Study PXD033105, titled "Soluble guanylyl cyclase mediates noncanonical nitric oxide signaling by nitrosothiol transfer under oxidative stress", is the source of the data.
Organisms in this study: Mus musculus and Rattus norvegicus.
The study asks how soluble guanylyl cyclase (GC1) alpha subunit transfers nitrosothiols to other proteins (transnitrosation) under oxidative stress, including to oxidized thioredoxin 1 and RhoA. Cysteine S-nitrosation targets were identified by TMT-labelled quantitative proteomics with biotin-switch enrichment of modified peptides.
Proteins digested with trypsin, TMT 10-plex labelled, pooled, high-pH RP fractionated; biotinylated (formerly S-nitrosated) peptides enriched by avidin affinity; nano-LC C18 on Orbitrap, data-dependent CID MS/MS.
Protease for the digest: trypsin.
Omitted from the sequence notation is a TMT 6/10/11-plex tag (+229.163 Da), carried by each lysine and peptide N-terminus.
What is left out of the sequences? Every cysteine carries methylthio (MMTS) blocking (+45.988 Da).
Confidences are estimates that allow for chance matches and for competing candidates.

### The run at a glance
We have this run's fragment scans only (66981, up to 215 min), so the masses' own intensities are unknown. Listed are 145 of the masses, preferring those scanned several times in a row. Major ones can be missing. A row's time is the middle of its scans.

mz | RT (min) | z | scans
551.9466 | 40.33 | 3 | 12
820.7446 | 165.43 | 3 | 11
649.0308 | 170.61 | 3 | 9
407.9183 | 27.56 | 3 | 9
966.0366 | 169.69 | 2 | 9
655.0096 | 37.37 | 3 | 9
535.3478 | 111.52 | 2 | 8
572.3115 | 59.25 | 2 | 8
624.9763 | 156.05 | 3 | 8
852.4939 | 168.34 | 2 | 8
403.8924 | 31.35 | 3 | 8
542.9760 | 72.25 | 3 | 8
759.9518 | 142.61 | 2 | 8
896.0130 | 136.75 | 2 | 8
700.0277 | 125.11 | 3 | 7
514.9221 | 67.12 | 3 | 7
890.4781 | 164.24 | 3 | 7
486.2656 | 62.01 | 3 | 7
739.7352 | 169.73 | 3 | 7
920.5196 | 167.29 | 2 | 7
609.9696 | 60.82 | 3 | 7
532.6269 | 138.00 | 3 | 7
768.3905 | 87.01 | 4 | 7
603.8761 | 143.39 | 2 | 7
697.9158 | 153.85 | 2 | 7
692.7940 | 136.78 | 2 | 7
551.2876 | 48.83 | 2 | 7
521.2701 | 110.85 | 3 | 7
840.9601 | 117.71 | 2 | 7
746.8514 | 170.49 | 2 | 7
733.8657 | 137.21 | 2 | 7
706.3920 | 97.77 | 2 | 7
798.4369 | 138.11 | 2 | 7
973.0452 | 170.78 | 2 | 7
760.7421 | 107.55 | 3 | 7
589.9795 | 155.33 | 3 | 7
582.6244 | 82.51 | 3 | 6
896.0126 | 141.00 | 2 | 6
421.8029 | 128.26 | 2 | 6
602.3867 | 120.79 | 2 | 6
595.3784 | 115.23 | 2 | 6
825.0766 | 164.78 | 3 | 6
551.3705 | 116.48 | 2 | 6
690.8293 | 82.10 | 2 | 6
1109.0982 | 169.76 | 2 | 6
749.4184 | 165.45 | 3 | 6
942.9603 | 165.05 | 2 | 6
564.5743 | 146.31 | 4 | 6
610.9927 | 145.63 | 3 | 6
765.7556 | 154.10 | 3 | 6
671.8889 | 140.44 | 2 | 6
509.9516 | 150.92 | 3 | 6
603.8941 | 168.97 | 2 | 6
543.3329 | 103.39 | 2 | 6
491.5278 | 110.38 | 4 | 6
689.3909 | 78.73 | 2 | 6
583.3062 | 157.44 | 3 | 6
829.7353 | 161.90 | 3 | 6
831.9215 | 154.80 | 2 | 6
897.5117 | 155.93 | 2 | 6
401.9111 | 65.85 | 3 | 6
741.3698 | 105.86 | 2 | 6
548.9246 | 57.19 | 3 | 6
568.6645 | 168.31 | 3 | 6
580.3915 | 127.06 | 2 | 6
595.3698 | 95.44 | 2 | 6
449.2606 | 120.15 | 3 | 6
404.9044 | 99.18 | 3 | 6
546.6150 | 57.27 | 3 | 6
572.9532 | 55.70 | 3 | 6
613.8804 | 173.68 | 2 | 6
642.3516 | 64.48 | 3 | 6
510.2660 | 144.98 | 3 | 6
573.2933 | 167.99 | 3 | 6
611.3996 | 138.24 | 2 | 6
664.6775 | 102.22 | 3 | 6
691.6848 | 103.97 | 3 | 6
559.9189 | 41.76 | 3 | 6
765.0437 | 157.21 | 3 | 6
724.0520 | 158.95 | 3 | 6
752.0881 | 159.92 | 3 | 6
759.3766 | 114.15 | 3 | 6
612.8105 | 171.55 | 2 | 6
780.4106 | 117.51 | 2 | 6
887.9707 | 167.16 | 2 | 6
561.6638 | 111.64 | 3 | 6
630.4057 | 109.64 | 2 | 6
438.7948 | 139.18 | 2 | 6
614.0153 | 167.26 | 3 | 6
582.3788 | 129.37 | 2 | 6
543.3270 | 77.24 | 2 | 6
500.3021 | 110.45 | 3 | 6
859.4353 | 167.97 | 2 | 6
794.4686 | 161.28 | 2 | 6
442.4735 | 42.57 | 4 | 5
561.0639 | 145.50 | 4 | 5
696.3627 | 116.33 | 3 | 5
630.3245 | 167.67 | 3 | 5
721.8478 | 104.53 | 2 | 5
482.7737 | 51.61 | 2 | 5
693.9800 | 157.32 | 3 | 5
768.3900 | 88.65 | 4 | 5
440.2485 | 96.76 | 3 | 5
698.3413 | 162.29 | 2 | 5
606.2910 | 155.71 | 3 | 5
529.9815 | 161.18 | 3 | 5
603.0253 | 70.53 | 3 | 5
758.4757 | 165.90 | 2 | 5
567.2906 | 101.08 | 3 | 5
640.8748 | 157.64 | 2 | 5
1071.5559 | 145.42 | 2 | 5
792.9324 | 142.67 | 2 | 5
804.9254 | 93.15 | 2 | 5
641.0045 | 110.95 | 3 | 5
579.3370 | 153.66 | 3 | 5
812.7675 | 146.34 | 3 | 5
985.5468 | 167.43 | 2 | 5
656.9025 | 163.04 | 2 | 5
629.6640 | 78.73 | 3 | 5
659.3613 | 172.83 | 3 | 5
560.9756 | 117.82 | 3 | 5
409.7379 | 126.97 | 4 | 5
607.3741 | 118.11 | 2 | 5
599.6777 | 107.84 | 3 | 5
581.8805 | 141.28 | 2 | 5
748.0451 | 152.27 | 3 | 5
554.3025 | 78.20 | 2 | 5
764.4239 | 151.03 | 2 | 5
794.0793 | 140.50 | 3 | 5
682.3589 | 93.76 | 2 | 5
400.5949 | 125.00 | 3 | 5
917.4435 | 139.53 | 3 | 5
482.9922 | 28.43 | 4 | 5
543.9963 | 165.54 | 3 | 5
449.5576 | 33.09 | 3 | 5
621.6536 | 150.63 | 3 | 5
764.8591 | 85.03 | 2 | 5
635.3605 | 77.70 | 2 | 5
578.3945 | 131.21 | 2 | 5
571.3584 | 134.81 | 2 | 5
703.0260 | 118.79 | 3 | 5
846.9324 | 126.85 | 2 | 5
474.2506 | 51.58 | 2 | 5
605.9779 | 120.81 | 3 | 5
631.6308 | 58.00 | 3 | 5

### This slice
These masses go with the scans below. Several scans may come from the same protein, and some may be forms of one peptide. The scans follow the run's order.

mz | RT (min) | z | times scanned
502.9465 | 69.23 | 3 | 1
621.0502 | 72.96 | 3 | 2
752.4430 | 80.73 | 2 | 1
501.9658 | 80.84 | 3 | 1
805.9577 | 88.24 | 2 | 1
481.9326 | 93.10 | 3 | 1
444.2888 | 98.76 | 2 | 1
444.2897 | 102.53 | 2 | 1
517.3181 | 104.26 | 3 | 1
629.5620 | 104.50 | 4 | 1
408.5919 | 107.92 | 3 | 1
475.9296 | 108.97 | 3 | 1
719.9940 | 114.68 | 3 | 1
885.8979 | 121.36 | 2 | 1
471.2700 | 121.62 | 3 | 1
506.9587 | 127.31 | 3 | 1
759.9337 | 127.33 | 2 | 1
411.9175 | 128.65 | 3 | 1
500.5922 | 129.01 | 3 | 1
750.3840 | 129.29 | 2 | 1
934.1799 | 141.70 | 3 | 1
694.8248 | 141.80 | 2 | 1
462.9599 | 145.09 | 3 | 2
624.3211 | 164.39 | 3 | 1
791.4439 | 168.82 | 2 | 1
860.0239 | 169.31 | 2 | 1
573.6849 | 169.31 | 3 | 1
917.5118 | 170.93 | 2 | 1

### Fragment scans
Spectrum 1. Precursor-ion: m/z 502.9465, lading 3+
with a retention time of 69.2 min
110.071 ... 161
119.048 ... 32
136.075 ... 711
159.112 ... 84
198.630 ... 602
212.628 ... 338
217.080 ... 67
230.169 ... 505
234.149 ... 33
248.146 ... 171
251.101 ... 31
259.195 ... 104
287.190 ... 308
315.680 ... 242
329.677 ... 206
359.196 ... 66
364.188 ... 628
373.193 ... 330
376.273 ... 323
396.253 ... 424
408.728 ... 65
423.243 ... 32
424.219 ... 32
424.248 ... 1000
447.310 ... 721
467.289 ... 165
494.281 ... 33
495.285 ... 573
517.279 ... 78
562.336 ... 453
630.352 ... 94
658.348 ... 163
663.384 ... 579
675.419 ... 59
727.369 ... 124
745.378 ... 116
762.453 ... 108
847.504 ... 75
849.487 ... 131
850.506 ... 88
Best candidate: GHAYSVTDAK - secure
Annotated peaks:
y1	376.273
y2	447.310
y3	562.336
y4	663.384
y5	762.453
y6	849.487
b1	287.190
b2	424.248
b2^2	212.628
b3	495.285
b3^2	248.146
b4	658.348
b4^2	329.677
b5	745.378
b5^2	373.193
b5-H2O	727.369
b5-H2O^2	364.188
a1	259.195
a2	396.253
a3	467.289
a4	630.352
int(TD)	217.080
int(YS)	251.101
Imm-H	110.071
Imm-Y	136.075
cleaved tag	230.169

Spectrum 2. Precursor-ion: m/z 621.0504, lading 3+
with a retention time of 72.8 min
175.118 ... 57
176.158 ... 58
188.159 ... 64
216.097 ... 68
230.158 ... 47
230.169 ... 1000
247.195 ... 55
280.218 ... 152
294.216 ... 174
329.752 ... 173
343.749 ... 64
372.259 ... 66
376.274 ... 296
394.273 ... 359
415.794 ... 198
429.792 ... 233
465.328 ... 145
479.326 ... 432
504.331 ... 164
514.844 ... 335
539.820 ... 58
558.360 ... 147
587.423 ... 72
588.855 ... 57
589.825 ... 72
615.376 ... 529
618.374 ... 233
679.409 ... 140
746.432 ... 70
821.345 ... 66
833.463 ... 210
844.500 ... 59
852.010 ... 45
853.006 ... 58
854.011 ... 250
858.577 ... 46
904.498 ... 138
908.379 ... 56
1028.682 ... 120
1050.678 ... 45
Best candidate: KVTAVASQNQK - secure
Annotated peaks:
y1	376.274
y2	504.331
y3	618.374
y4	746.432
y5	833.463
y6	904.498
b1	587.423
b1^2	294.216
b2^2	343.749
b3^2	394.273
b4	858.577
b4^2	429.792
b5^2	479.326
b6	1028.682
b6^2	514.844
b7^2	558.360
b9^2	679.409
precursor-NH3^3	615.376
int(SQ)	216.097
cleaved tag	230.169

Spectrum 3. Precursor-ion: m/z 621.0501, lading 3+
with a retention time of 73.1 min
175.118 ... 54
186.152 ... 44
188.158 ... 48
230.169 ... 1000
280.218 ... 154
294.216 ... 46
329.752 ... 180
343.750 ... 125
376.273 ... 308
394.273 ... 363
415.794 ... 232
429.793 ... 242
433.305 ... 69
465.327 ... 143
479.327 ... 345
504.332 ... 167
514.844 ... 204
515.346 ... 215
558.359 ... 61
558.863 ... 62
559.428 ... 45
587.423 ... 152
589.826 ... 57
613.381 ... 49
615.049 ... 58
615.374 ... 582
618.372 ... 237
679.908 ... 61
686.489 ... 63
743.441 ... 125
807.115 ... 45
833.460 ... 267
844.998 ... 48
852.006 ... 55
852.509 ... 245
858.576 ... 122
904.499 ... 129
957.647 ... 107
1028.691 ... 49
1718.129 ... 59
The same precursor as scan 2 and at about the same time. Recurring here: scan 2's b6, b6^2, b7^2, y1, y2, y3, y5 and y6.
Best candidate: KVTAVASQNQK - secure
Annotated peaks:
y1	376.273
y2	504.332
y3	618.372
y5	833.460
y6	904.499
b1	587.423
b1^2	294.216
b2	686.489
b2^2	343.750
b3^2	394.273
b4	858.576
b4^2	429.793
b5	957.647
b5^2	479.327
b6	1028.691
b6^2	514.844
b7^2	558.359
b10^2	743.441
b8-H2O^2	613.381
a1	559.428
precursor-H2O^3	615.049
precursor-NH3^3	615.374
cleaved tag	230.169
b6^2 iso1	515.346
b7^2 iso1	558.863

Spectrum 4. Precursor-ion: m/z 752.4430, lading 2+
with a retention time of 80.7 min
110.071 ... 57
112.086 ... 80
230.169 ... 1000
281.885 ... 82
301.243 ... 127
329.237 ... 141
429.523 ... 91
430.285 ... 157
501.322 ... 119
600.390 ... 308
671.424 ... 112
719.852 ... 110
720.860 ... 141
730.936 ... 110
Against scan 3, the neutral mass is about 357.26 Da lighter. Moved by the same mass: scan 3's b2 to 329.237 (b1 here), b4 to 501.322 (b3 here), b5 to 600.390 (b4 here), b6 to 671.424 (b5 here).
Best candidate: VTAVASQNQK - secure
Annotated peaks:
b1	329.237
b2	430.285
b3	501.322
b4	600.390
b5	671.424
a1	301.243
cleaved tag	230.169

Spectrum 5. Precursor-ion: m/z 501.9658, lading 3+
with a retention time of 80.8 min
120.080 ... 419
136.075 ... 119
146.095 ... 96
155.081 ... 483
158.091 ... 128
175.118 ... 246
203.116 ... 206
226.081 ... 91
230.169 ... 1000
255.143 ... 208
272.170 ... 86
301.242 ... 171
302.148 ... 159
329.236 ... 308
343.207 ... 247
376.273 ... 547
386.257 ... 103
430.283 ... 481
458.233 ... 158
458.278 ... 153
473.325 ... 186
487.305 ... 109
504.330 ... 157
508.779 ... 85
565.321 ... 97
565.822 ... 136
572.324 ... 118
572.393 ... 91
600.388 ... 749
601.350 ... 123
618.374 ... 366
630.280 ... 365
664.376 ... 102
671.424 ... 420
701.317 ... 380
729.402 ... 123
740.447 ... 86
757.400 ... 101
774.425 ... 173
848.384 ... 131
The same neutral mass as scan 4, in a different charge state and at about the same time. Recurring here: that scan's b1, b2, b4 and b5.
Best candidate: VTAVASQNQK - secure
Annotated peaks:
y1	376.273
y2	504.330
y3	618.374
b1	329.236
b2	430.283
b4	600.388
b5	671.424
y2-NH3	487.305
y3-NH3	601.350
y4-NH3	729.402
b6-H2O	740.447
a1	301.242
a3	473.325
a4	572.393
cleaved tag	230.169

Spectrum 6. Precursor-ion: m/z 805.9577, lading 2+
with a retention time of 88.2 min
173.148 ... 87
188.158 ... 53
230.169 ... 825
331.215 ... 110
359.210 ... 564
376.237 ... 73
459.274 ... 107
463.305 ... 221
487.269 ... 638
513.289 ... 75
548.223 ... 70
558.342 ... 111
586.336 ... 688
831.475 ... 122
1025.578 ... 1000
Best candidate: EQVPPPAAESK - secure
Annotated peaks:
y2	463.305
y6	831.475
y8	1025.578
y8^2	513.289
b1	359.210
b2	487.269
b3	586.336
a1	331.215
a2	459.274
a3	558.342
cleaved tag	230.169

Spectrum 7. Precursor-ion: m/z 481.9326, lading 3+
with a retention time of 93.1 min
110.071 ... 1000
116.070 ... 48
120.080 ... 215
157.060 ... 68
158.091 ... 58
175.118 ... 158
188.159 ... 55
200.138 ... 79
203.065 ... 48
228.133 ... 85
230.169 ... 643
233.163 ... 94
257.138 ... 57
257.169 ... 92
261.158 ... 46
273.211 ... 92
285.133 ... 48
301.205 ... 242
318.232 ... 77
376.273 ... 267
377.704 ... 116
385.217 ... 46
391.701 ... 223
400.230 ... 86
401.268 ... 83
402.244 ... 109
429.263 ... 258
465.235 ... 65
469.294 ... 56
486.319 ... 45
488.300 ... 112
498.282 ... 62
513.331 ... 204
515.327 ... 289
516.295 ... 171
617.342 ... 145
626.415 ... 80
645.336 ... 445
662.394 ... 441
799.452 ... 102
Best candidate: AQSEHFINLR - secure
Annotated peaks:
y1	175.118
y3	402.244
y4	515.327
y5	662.394
y6	799.452
y6^2	400.230
b1	301.205
b2	429.263
b3	516.295
b4	645.336
b5^2	391.701
b6^2	465.235
y1-NH3	158.091
y3-NH3	385.217
b3-H2O	498.282
a1	273.211
a2	401.268
a3	488.300
a4	617.342
int(IN-CO)	200.138
int(IN)	228.133
int(FI-CO)	233.163
int(HF-CO)	257.138
int(FI)	261.158
int(HF)	285.133
Imm-H	110.071
Imm-F	120.080
cleaved tag	230.169

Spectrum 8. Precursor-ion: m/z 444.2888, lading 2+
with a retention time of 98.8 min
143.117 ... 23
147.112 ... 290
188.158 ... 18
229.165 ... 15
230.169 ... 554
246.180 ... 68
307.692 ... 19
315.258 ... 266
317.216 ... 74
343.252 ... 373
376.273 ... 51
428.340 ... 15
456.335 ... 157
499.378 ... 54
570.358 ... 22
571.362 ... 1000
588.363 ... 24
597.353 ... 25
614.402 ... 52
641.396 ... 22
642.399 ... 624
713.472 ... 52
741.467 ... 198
Best candidate: LLAAIAS - favoured
Annotated peaks:
b1	343.252
b2	456.335
a1	315.258
a2	428.340
a3	499.378
cleaved tag	230.169

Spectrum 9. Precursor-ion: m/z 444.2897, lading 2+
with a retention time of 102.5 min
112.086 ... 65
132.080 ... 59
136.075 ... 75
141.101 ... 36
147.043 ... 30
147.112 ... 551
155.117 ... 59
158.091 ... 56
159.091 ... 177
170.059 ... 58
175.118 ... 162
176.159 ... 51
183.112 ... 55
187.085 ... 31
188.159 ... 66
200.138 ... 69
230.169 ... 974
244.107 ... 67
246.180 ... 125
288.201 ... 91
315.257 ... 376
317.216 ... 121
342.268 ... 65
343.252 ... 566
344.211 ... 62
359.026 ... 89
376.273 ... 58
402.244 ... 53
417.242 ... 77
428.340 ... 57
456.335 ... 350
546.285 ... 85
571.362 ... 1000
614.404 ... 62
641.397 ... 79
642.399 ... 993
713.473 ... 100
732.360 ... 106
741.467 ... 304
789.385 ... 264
Best candidate: LLAAIAS - favoured
Annotated peaks:
b1	343.252
b2	456.335
a1	315.257
a2	428.340
cleaved tag	230.169

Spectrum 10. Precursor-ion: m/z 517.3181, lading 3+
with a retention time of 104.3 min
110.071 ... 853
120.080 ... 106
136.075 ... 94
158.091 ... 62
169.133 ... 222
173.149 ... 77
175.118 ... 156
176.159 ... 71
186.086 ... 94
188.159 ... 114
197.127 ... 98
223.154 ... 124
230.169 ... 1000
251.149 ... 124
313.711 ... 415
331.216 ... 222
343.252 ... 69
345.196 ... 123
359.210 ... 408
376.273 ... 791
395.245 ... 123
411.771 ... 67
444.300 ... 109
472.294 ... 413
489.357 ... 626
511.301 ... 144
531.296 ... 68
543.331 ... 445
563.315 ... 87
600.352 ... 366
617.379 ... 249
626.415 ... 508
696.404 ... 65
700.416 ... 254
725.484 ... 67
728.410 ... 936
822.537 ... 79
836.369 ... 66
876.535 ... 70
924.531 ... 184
Best candidate: ELAGQPVHLK - secure
Annotated peaks:
y1	376.273
y2	489.357
y3	626.415
y3^2	313.711
y4	725.484
y5	822.537
y5^2	411.771
b1	359.210
b2	472.294
b3	543.331
b4	600.352
b5	728.410
b7	924.531
b8^2	531.296
a1	331.216
a2	444.300
a5	700.416
int(GQ-CO)	158.091
int(PV-CO)	169.133
int(GQ)	186.086
int(PV)	197.127
int(HL-CO)	223.154
int(HL)	251.149
Imm-H	110.071
cleaved tag	230.169

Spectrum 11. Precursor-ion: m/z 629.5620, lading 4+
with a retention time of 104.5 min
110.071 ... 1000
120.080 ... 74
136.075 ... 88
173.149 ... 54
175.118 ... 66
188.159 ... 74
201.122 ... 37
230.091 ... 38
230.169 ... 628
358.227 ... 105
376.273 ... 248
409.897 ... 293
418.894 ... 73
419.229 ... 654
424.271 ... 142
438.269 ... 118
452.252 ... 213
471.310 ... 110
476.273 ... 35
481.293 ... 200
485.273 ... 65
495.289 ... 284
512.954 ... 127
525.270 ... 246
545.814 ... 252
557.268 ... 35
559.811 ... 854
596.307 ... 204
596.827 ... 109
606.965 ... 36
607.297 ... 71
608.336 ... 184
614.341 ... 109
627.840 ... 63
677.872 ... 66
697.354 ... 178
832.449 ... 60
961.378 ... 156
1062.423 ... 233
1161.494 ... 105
Best candidate: KGSGSNEHVVTCDTACK - secure
Annotated peaks:
y1	376.273
y2	525.270
y3	596.307
y4	697.354
y6	961.378
y7	1062.423
y8	1161.494
b5^2	438.269
b6^2	495.289
b7^2	559.811
b8^3	419.229
b9^2	677.872
b9^3	452.252
b10^3	485.273
b13^3	606.965
int(VT)	201.122
Imm-H	110.071
cleaved tag	230.169
b13^3 iso1	607.297

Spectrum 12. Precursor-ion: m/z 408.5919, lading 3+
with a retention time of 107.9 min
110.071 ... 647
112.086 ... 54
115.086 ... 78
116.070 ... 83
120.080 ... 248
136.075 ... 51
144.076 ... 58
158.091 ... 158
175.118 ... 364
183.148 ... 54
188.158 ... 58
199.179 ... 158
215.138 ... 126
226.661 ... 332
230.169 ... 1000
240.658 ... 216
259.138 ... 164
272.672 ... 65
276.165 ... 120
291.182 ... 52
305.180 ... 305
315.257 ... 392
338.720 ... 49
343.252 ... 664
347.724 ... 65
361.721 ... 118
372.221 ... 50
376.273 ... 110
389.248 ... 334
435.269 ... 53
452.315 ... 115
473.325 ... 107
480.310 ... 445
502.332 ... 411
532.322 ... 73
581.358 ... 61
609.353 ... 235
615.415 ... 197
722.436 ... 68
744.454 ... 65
Best candidate: LHELIITR - secure
Annotated peaks:
y1	175.118
y2	276.165
y3	389.248
y4	502.332
y5	615.415
y6	744.454
b1	343.252
b2	480.310
b2^2	240.658
b3	609.353
b3^2	305.180
b4	722.436
b4^2	361.721
y1-NH3	158.091
y2-NH3	259.138
y3-NH3	372.221
a1	315.257
a2	452.315
a3	581.358
int(IT)	215.138
Imm-H	110.071
Imm-R-NH3	112.086
cleaved tag	230.169

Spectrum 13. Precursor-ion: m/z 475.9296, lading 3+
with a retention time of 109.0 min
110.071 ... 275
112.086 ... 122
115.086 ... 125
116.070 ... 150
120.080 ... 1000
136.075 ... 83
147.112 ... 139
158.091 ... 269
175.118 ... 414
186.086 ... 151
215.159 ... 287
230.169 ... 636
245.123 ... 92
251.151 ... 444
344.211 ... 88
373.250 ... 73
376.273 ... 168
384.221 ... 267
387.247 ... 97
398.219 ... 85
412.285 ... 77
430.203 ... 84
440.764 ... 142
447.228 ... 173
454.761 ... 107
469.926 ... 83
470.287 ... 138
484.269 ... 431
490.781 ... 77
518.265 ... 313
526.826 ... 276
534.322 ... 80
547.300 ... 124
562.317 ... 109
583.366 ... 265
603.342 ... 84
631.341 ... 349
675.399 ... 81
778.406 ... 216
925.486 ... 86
Best candidate: RDFFLANASR - secure
Annotated peaks:
y1	175.118
y4	447.228
y5	518.265
y8	925.486
b2^2	251.151
b4^2	398.219
b5^2	454.761
b7^2	547.300
y1-NH3	158.091
y2-NH3	245.123
y4-NH3	430.203
b2-NH3	484.269
precursor-H2O^3	469.926
int(AN)	186.086
Imm-R-NH3	112.086
Imm-F	120.080
cleaved tag	230.169

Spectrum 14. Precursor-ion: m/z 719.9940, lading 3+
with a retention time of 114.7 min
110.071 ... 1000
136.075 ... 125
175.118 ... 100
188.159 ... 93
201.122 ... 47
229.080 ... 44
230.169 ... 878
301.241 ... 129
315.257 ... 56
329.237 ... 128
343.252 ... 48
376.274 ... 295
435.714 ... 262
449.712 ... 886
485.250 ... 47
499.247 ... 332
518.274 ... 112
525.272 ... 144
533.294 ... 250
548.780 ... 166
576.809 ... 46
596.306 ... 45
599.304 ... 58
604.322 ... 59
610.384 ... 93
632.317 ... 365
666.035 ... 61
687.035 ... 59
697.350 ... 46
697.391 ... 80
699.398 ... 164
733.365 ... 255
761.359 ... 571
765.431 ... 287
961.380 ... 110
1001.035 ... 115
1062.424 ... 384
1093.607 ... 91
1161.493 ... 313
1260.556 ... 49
Compared with scan 11, this peptide measures about 357.26 Da lighter. Recurring here: scan 11's y1, y2, y3, y4, y6, y7 and y8. Moved by the same mass, divided by the ion's charge: scan 11's b9^2 to 499.247 (b8^2 here).
Best candidate: GSGSNEHVVTCDTACK - secure
Annotated peaks:
y1	376.274
y2	525.272
y3	596.306
y4	697.350
y6	961.380
y7	1062.424
y8	1161.493
y9	1260.556
b4	518.274
b5	632.317
b6	761.359
b7^2	449.712
b8^2	499.247
b9^2	548.780
b10^2	599.304
a5	604.322
a6	733.365
int(VT)	201.122
Imm-H	110.071
cleaved tag	230.169

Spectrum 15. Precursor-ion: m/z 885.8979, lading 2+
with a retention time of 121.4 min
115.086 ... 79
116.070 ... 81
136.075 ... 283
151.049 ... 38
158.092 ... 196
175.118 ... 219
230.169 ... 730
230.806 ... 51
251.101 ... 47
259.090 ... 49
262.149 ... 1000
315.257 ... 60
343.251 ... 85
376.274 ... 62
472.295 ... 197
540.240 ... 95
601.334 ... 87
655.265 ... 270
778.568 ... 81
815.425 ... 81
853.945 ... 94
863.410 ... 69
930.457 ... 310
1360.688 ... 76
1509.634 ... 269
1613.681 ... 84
Best candidate: LEEVDDADDYDSR - probable
Annotated peaks:
y1	175.118
y2	262.149
y4	540.240
y5	655.265
b1	343.251
b2	472.295
b3	601.334
b5	815.425
b6	930.457
b11	1509.634
y1-NH3	158.092
a1	315.257
int(EE)	259.090
Imm-Y	136.075
cleaved tag	230.169

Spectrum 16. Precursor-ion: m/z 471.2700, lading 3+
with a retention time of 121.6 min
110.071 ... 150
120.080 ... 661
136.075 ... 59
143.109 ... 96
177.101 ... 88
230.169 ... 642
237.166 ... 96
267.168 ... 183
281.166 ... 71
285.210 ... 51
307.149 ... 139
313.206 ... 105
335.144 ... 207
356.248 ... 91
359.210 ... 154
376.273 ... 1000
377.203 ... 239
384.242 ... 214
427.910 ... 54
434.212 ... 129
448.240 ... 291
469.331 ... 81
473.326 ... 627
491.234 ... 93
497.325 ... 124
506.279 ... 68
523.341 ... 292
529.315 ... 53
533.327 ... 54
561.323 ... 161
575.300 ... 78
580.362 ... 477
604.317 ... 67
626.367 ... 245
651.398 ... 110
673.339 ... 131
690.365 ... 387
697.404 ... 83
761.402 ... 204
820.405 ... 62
Best candidate: M[Oxidation]AIEAAGFK - secure
Annotated peaks:
y1	376.273
y2	523.341
y3	580.362
y4	651.398
b1	377.203
b2	448.240
b3	561.323
b4	690.365
b5	761.402
b2-CH4SO	384.242
b3-CH4SO	497.325
b4-CH4SO	626.367
b5-CH4SO	697.404
a3	533.327
Imm-F	120.080
cleaved tag	230.169

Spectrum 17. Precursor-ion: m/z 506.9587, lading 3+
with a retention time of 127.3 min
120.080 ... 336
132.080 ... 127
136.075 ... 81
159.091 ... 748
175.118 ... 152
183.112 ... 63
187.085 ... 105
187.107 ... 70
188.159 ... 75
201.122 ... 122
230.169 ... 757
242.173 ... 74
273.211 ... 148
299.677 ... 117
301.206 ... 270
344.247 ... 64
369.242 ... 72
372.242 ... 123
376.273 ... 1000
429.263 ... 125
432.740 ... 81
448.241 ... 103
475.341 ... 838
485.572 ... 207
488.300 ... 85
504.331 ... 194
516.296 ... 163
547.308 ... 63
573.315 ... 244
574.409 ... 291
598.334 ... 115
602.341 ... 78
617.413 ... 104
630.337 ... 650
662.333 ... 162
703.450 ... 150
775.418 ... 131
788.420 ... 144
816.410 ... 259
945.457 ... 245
Best candidate: AAGSGGWEVVK - secure
Annotated peaks:
y1	376.273
y2	475.341
y3	574.409
y4	703.450
b1	301.206
b2	372.242
b3	429.263
b4	516.296
b5	573.315
b6	630.337
b7	816.410
b8	945.457
a1	273.211
a2	344.247
a4	488.300
a6	602.341
a7	788.420
Imm-W	159.091
cleaved tag	230.169

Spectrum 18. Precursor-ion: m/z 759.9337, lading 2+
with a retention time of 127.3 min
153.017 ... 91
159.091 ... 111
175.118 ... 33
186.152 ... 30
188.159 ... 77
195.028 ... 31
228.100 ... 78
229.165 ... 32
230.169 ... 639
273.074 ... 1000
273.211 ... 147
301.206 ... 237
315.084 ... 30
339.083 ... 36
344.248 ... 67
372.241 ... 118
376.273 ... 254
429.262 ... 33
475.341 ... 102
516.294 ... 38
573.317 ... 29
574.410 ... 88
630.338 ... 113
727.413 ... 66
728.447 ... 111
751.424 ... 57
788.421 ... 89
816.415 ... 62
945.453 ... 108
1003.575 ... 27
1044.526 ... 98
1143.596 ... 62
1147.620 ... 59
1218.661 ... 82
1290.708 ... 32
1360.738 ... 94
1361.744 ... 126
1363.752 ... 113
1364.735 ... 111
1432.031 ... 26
Same neutral mass as scan 17, at another charge and at about the same time. Shared peaks include scan 17's b4, b5, b6, b7, b8, y1, y2 and y3.
Best candidate: AAGSGGWEVVK - secure
Annotated peaks:
y1	376.273
y2	475.341
y3	574.410
y7	1003.575
y9	1147.620
y10	1218.661
b1	301.206
b2	372.241
b3	429.262
b4	516.294
b5	573.317
b6	630.338
b7	816.415
b8	945.453
b9	1044.526
b10	1143.596
a1	273.211
a2	344.248
a7	788.421
precursor-NH3^2	751.424
Imm-W	159.091
cleaved tag	230.169

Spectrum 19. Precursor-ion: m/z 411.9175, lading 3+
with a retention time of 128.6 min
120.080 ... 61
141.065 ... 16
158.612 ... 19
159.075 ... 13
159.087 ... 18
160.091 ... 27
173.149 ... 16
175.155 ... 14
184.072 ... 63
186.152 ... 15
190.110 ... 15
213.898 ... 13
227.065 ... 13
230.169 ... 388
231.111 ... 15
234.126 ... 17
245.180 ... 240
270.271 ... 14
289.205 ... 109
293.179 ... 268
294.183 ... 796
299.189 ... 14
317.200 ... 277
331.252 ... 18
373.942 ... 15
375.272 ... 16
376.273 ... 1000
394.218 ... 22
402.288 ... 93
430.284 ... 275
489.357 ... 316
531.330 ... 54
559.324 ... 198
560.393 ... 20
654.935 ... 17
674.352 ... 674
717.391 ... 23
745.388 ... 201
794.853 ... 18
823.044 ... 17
Best candidate: SLEDALK - probable
Annotated peaks:
y1	376.273
y2	489.357
y2^2	245.180
y3	560.393
b1	317.200
b2	430.284
b3	559.324
b4	674.352
b5	745.388
y5-NH3^2	394.218
a1	289.205
a2	402.288
a3	531.330
a5	717.391
cleaved tag	230.169

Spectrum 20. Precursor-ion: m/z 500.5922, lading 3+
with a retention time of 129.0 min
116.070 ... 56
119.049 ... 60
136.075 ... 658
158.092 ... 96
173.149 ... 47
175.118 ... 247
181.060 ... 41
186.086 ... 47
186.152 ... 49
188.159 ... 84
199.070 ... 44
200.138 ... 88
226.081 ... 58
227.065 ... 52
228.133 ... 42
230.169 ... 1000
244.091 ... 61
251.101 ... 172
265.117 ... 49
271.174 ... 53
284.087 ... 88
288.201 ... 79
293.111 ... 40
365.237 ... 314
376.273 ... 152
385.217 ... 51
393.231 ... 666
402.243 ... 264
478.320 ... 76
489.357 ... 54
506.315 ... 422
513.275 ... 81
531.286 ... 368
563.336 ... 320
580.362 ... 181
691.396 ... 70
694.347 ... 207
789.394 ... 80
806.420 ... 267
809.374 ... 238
Best candidate: YLGQDYENLR - secure
Annotated peaks:
y1	175.118
y2	288.201
y3	402.243
y4	531.286
y5	694.347
y6	809.374
b1	393.231
b2	506.315
b3	563.336
b4	691.396
b5	806.420
y1-NH3	158.092
y2-NH3	271.174
y3-NH3	385.217
y4-H2O	513.275
b5-NH3	789.394
a1	365.237
a2	478.320
int(GQ)	186.086
int(NL-CO)	200.138
int(NL)	228.133
int(QD)	244.091
int(YE-CO)	265.117
int(YE)	293.111
Imm-Y	136.075
cleaved tag	230.169

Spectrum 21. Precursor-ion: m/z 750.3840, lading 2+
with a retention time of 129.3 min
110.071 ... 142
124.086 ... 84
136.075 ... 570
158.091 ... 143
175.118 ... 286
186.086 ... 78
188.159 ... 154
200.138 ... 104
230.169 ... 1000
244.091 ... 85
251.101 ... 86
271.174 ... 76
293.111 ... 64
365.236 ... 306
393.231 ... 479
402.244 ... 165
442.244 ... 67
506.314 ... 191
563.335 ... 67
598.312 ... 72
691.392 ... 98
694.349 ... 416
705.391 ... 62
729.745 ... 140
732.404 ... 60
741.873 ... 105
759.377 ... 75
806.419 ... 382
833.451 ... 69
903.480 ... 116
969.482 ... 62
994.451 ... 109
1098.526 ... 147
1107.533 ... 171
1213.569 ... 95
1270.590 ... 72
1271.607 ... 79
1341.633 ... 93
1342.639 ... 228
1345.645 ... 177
The same neutral mass as scan 20, in a different charge state and at about the same time. The peaks in common include scan 20's b1, b2, b3, b4, b5, y1, y3 and y5.
Best candidate: YLGQDYENLR - secure
Annotated peaks:
y1	175.118
y3	402.244
y5	694.349
y8	994.451
y9	1107.533
b1	393.231
b2	506.314
b3	563.335
b4	691.392
b5	806.419
b6	969.482
b7	1098.526
y1-NH3	158.091
y2-NH3	271.174
a1	365.236
precursor-NH3^2	741.873
int(GQ)	186.086
int(QD)	244.091
int(YE)	293.111
Imm-Y	136.075
cleaved tag	230.169

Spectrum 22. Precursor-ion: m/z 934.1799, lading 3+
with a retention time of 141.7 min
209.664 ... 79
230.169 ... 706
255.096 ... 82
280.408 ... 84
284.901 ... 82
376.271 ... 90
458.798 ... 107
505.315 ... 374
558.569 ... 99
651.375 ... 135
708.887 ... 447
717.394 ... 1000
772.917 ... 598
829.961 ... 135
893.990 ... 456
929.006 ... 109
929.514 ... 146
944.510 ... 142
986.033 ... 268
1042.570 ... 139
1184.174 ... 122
Best candidate: KAGTQELDDQIQANLPDEK - probable
Annotated peaks:
y1	376.271
y2	505.315
y4	717.394
b8^2	651.375
b9^2	708.887
b10^2	772.917
b13^2	929.006
b14^2	986.033
b15^2	1042.570
cleaved tag	230.169
b13^2 iso1	929.514

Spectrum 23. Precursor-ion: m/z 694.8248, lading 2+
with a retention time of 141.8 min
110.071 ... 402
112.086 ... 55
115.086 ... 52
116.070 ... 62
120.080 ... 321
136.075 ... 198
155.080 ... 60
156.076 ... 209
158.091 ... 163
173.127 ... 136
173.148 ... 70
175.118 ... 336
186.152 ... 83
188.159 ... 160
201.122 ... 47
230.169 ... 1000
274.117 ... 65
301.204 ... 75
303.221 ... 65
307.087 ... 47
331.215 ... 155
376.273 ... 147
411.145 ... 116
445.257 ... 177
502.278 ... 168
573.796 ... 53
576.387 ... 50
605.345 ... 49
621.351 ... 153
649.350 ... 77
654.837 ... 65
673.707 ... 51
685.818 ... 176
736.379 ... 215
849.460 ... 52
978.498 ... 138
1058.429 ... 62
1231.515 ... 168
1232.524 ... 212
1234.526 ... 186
Best candidate: TNGFSLESCR - secure
Annotated peaks:
y1	175.118
y3	411.145
y9	1058.429
b1	331.215
b2	445.257
b3	502.278
b4	649.350
b5	736.379
b6	849.460
b7	978.498
y1-NH3	158.091
y2-NH3	307.087
a1	303.221
a4	621.351
precursor-H2O^2	685.818
Imm-R-NH3	112.086
Imm-F	120.080
cleaved tag	230.169

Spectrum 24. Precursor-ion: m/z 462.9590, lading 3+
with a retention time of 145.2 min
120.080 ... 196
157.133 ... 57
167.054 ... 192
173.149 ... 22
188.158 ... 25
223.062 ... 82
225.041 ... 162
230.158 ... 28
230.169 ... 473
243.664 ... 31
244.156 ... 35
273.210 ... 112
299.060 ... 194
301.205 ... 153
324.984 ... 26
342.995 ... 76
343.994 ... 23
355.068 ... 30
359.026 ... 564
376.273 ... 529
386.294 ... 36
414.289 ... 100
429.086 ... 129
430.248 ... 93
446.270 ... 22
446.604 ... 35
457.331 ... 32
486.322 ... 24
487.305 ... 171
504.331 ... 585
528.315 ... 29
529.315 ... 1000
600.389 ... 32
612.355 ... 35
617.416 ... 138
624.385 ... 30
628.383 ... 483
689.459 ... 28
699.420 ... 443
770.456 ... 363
Best candidate: ALDVAALQK - secure
Annotated peaks:
y1	376.273
y2	504.331
y3	617.416
b1	301.205
b2	414.289
b3	529.315
b4	628.383
b5	699.420
b6	770.456
y2-H2O	486.322
y2-NH3	487.305
y2-NH3^2	244.156
y3-NH3	600.389
a1	273.210
a2	386.294
cleaved tag	230.169

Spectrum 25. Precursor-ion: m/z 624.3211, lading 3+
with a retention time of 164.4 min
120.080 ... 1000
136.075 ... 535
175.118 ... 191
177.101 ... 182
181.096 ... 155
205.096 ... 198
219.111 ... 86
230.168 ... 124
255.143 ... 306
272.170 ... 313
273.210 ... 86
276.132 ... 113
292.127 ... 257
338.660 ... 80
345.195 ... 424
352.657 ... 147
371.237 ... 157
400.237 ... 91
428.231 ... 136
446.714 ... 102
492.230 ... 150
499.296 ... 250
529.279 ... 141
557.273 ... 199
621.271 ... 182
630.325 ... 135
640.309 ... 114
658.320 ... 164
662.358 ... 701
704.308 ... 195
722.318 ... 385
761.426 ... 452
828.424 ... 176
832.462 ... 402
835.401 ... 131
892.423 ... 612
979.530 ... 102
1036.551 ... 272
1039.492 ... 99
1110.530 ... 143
Best candidate: DM[Oxidation]ETIGFAVYQVPR - secure
Annotated peaks:
y1	175.118
y2	272.170
y3	371.237
y4	499.296
y5	662.358
y6	761.426
y7	832.462
y8	979.530
y9	1036.551
b1	345.195
b2	492.230
b3	621.271
b4	722.318
b5	835.401
b6	892.423
b7	1039.492
b8	1110.530
y2-NH3	255.143
b2-CH4SO	428.231
b3-CH4SO	557.273
b4-CH4SO	658.320
b4-H2O	704.308
b6-CH4SO	828.424
int(GF-CO)	177.101
int(GF)	205.096
int(FA)	219.111
int(GFA)	276.132
int(YQ)	292.127
Imm-F	120.080
Imm-Y	136.075
cleaved tag	230.168

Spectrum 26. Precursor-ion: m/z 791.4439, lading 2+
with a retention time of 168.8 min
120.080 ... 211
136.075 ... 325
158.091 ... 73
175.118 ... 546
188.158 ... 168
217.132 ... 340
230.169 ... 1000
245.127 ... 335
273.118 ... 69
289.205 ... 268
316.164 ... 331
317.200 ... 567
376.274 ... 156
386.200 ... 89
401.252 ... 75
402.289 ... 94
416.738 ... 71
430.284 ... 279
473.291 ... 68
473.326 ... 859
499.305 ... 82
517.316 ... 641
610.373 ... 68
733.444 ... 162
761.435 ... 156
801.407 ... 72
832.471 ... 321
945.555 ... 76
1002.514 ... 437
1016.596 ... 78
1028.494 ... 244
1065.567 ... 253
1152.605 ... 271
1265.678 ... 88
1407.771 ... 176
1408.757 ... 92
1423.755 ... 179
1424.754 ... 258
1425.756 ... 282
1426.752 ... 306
Best candidate: SLSPFAIAYLDR - secure
Annotated peaks:
y1	175.118
y9	1065.567
y10	1152.605
y11	1265.678
b1	317.200
b2	430.284
b3	517.316
b5	761.435
b6	832.471
b7	945.555
b8	1016.596
b11	1407.771
y1-NH3	158.091
y2-NH3	273.118
y3-NH3	386.200
b3-H2O	499.305
a1	289.205
a2	402.289
a5	733.444
int(PF-CO)	217.132
int(PF)	245.127
int(PFA)	316.164
Imm-F	120.080
Imm-Y	136.075
cleaved tag	230.169

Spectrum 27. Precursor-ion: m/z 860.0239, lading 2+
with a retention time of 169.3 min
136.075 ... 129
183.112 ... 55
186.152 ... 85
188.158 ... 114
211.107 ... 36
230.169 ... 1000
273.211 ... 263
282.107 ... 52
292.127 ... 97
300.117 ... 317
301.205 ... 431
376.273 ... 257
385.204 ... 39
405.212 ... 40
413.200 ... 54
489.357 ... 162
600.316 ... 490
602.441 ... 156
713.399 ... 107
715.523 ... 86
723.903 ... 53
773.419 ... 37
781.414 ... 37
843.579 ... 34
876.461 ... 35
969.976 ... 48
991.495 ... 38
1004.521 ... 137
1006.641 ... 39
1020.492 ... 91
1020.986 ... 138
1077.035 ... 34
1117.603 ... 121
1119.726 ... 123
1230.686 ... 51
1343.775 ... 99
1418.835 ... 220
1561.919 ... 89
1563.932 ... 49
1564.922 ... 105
Best candidate: APSDLYQIILK - secure
Annotated peaks:
y1	376.273
y2	489.357
y3	602.441
y4	715.523
y5	843.579
y6	1006.641
y7	1119.726
y10	1418.835
b1	301.205
b4	600.316
b5	713.399
b6	876.461
b7	1004.521
b8	1117.603
b9	1230.686
b10	1343.775
a1	273.211
int(PSD-H2O)	282.107
int(YQ)	292.127
int(PSD)	300.117
int(LYQ)	405.212
int(PSDL)	413.200
Imm-Y	136.075
cleaved tag	230.169

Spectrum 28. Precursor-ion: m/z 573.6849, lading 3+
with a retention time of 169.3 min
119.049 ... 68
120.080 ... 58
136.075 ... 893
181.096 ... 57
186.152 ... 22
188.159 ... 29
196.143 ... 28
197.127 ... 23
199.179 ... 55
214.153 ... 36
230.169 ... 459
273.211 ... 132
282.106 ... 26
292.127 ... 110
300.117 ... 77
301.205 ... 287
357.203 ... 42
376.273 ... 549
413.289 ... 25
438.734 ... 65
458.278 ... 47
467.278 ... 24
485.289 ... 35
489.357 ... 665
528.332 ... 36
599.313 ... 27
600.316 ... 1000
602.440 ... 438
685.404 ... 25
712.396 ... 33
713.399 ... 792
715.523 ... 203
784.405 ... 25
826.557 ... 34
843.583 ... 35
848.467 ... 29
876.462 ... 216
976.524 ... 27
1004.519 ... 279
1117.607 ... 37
Same neutral mass as scan 27, in a different charge state and at about the same time. Shared peaks include scan 27's b6, b7, b8, y1, y2, y3, y4 and y5.
Best candidate: APSDLYQIILK - secure
Annotated peaks:
y1	376.273
y2	489.357
y3	602.440
y4	715.523
y5	843.583
b1	301.205
b3	485.289
b4	600.316
b5	713.399
b6	876.462
b7	1004.519
b8	1117.607
y5-NH3	826.557
b3-H2O	467.278
a1	273.211
a5	685.404
a6	848.467
a7	976.524
int(PSD-H2O)	282.106
int(YQ)	292.127
int(PSD)	300.117
Imm-Y	136.075
cleaved tag	230.169

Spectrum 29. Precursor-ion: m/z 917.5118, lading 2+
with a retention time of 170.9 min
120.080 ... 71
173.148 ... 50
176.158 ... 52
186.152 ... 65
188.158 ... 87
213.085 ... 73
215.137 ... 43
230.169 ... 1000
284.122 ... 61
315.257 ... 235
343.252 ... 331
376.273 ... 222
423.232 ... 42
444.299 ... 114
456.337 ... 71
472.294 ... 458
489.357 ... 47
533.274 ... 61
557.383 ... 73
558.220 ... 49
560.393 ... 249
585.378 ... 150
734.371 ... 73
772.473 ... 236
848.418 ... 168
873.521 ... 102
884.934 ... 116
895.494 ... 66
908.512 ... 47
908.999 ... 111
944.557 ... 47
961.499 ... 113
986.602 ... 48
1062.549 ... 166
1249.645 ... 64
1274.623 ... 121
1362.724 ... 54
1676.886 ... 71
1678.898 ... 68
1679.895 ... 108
Best candidate: LEICNLTPDALK - secure
Annotated peaks:
y1	376.273
y2	489.357
y3	560.393
y5	772.473
y6	873.521
y7	986.602
y9	1249.645
y10	1362.724
b1	343.252
b2	472.294
b3	585.378
b4	734.371
b5	848.418
b6	961.499
b7	1062.549
b9	1274.623
a1	315.257
a2	444.299
a3	557.383
precursor-H2O^2	908.512
precursor-NH3^2	908.999
int(PD)	213.085
int(LT)	215.137
int(PDA)	284.122
cleaved tag	230.169

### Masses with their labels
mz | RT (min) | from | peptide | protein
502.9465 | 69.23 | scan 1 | GHAYSVTDAK | Capn1
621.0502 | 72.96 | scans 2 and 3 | KVTAVASQNQK | Tmem214
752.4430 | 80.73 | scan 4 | VTAVASQNQK | Tmem214
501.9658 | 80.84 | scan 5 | VTAVASQNQK | Tmem214
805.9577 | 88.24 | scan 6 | EQVPPPAAESK | Tmem214
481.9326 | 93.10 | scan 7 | AQSEHFINLR | Capn1
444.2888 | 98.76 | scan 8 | LLAAIAS (uncertain) | Capn1 (or a close relative), if the peptide is right
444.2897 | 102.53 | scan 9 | LLAAIAS (uncertain) | Capn1 (or a close relative), if the peptide is right
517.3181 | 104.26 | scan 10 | ELAGQPVHLK | Capn1
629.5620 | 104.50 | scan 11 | KGSGSNEHVVTCDTACK | Tmem214
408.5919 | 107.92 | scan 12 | LHELIITR | Capn1
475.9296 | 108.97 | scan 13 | RDFFLANASR | Capn1
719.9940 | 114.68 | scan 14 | GSGSNEHVVTCDTACK | Tmem214
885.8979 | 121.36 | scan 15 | LEEVDDADDYDSR | Capn1
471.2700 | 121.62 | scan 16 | M[Oxidation]AIEAAGFK | Capn1
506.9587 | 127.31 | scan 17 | AAGSGGWEVVK | Tmem214
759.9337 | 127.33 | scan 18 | AAGSGGWEVVK | Tmem214
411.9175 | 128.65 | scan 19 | SLEDALK | Tmem214 (or a close relative)
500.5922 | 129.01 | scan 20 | YLGQDYENLR | Capn1
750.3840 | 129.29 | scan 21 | YLGQDYENLR | Capn1
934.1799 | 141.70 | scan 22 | KAGTQELDDQIQANLPDEK | Capn1
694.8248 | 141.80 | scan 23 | TNGFSLESCR | Capn1
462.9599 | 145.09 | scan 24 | ALDVAALQK | Tmem214
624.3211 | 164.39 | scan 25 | DM[Oxidation]ETIGFAVYQVPR | Capn1
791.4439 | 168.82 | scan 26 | SLSPFAIAYLDR | Tmem214
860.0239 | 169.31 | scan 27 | APSDLYQIILK | Capn1
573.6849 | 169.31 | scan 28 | APSDLYQIILK | Capn1
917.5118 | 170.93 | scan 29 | LEICNLTPDALK | Capn1

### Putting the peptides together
- Scans 1, 7, 10, 12, 13, 15, 16, 20, 21, 22, 23, 25, 27, 28 and 29: 13 peptides of Calpain-1 catalytic subunit (Capn1, P97571, Rattus norvegicus). These scans cover residues 37-46, 230-240, 271-280, 348-359, 401-413, 437-480, 517-535, 581-590, 641-649 and 654-661 of its 713 residues. Scans 8 and 9 may belong here too.
- Scans 2, 3, 4, 5, 6, 11, 14, 17, 18, 19, 24 and 26: 9 peptides of Transmembrane protein 214 (Tmem214, A1L1L2, Rattus norvegicus). These scans cover residues 5-15, 72-82, 92-102, 108-123, 287-298 and 451-467 of its 685 residues. 1 of the peptides could also come from a close relative.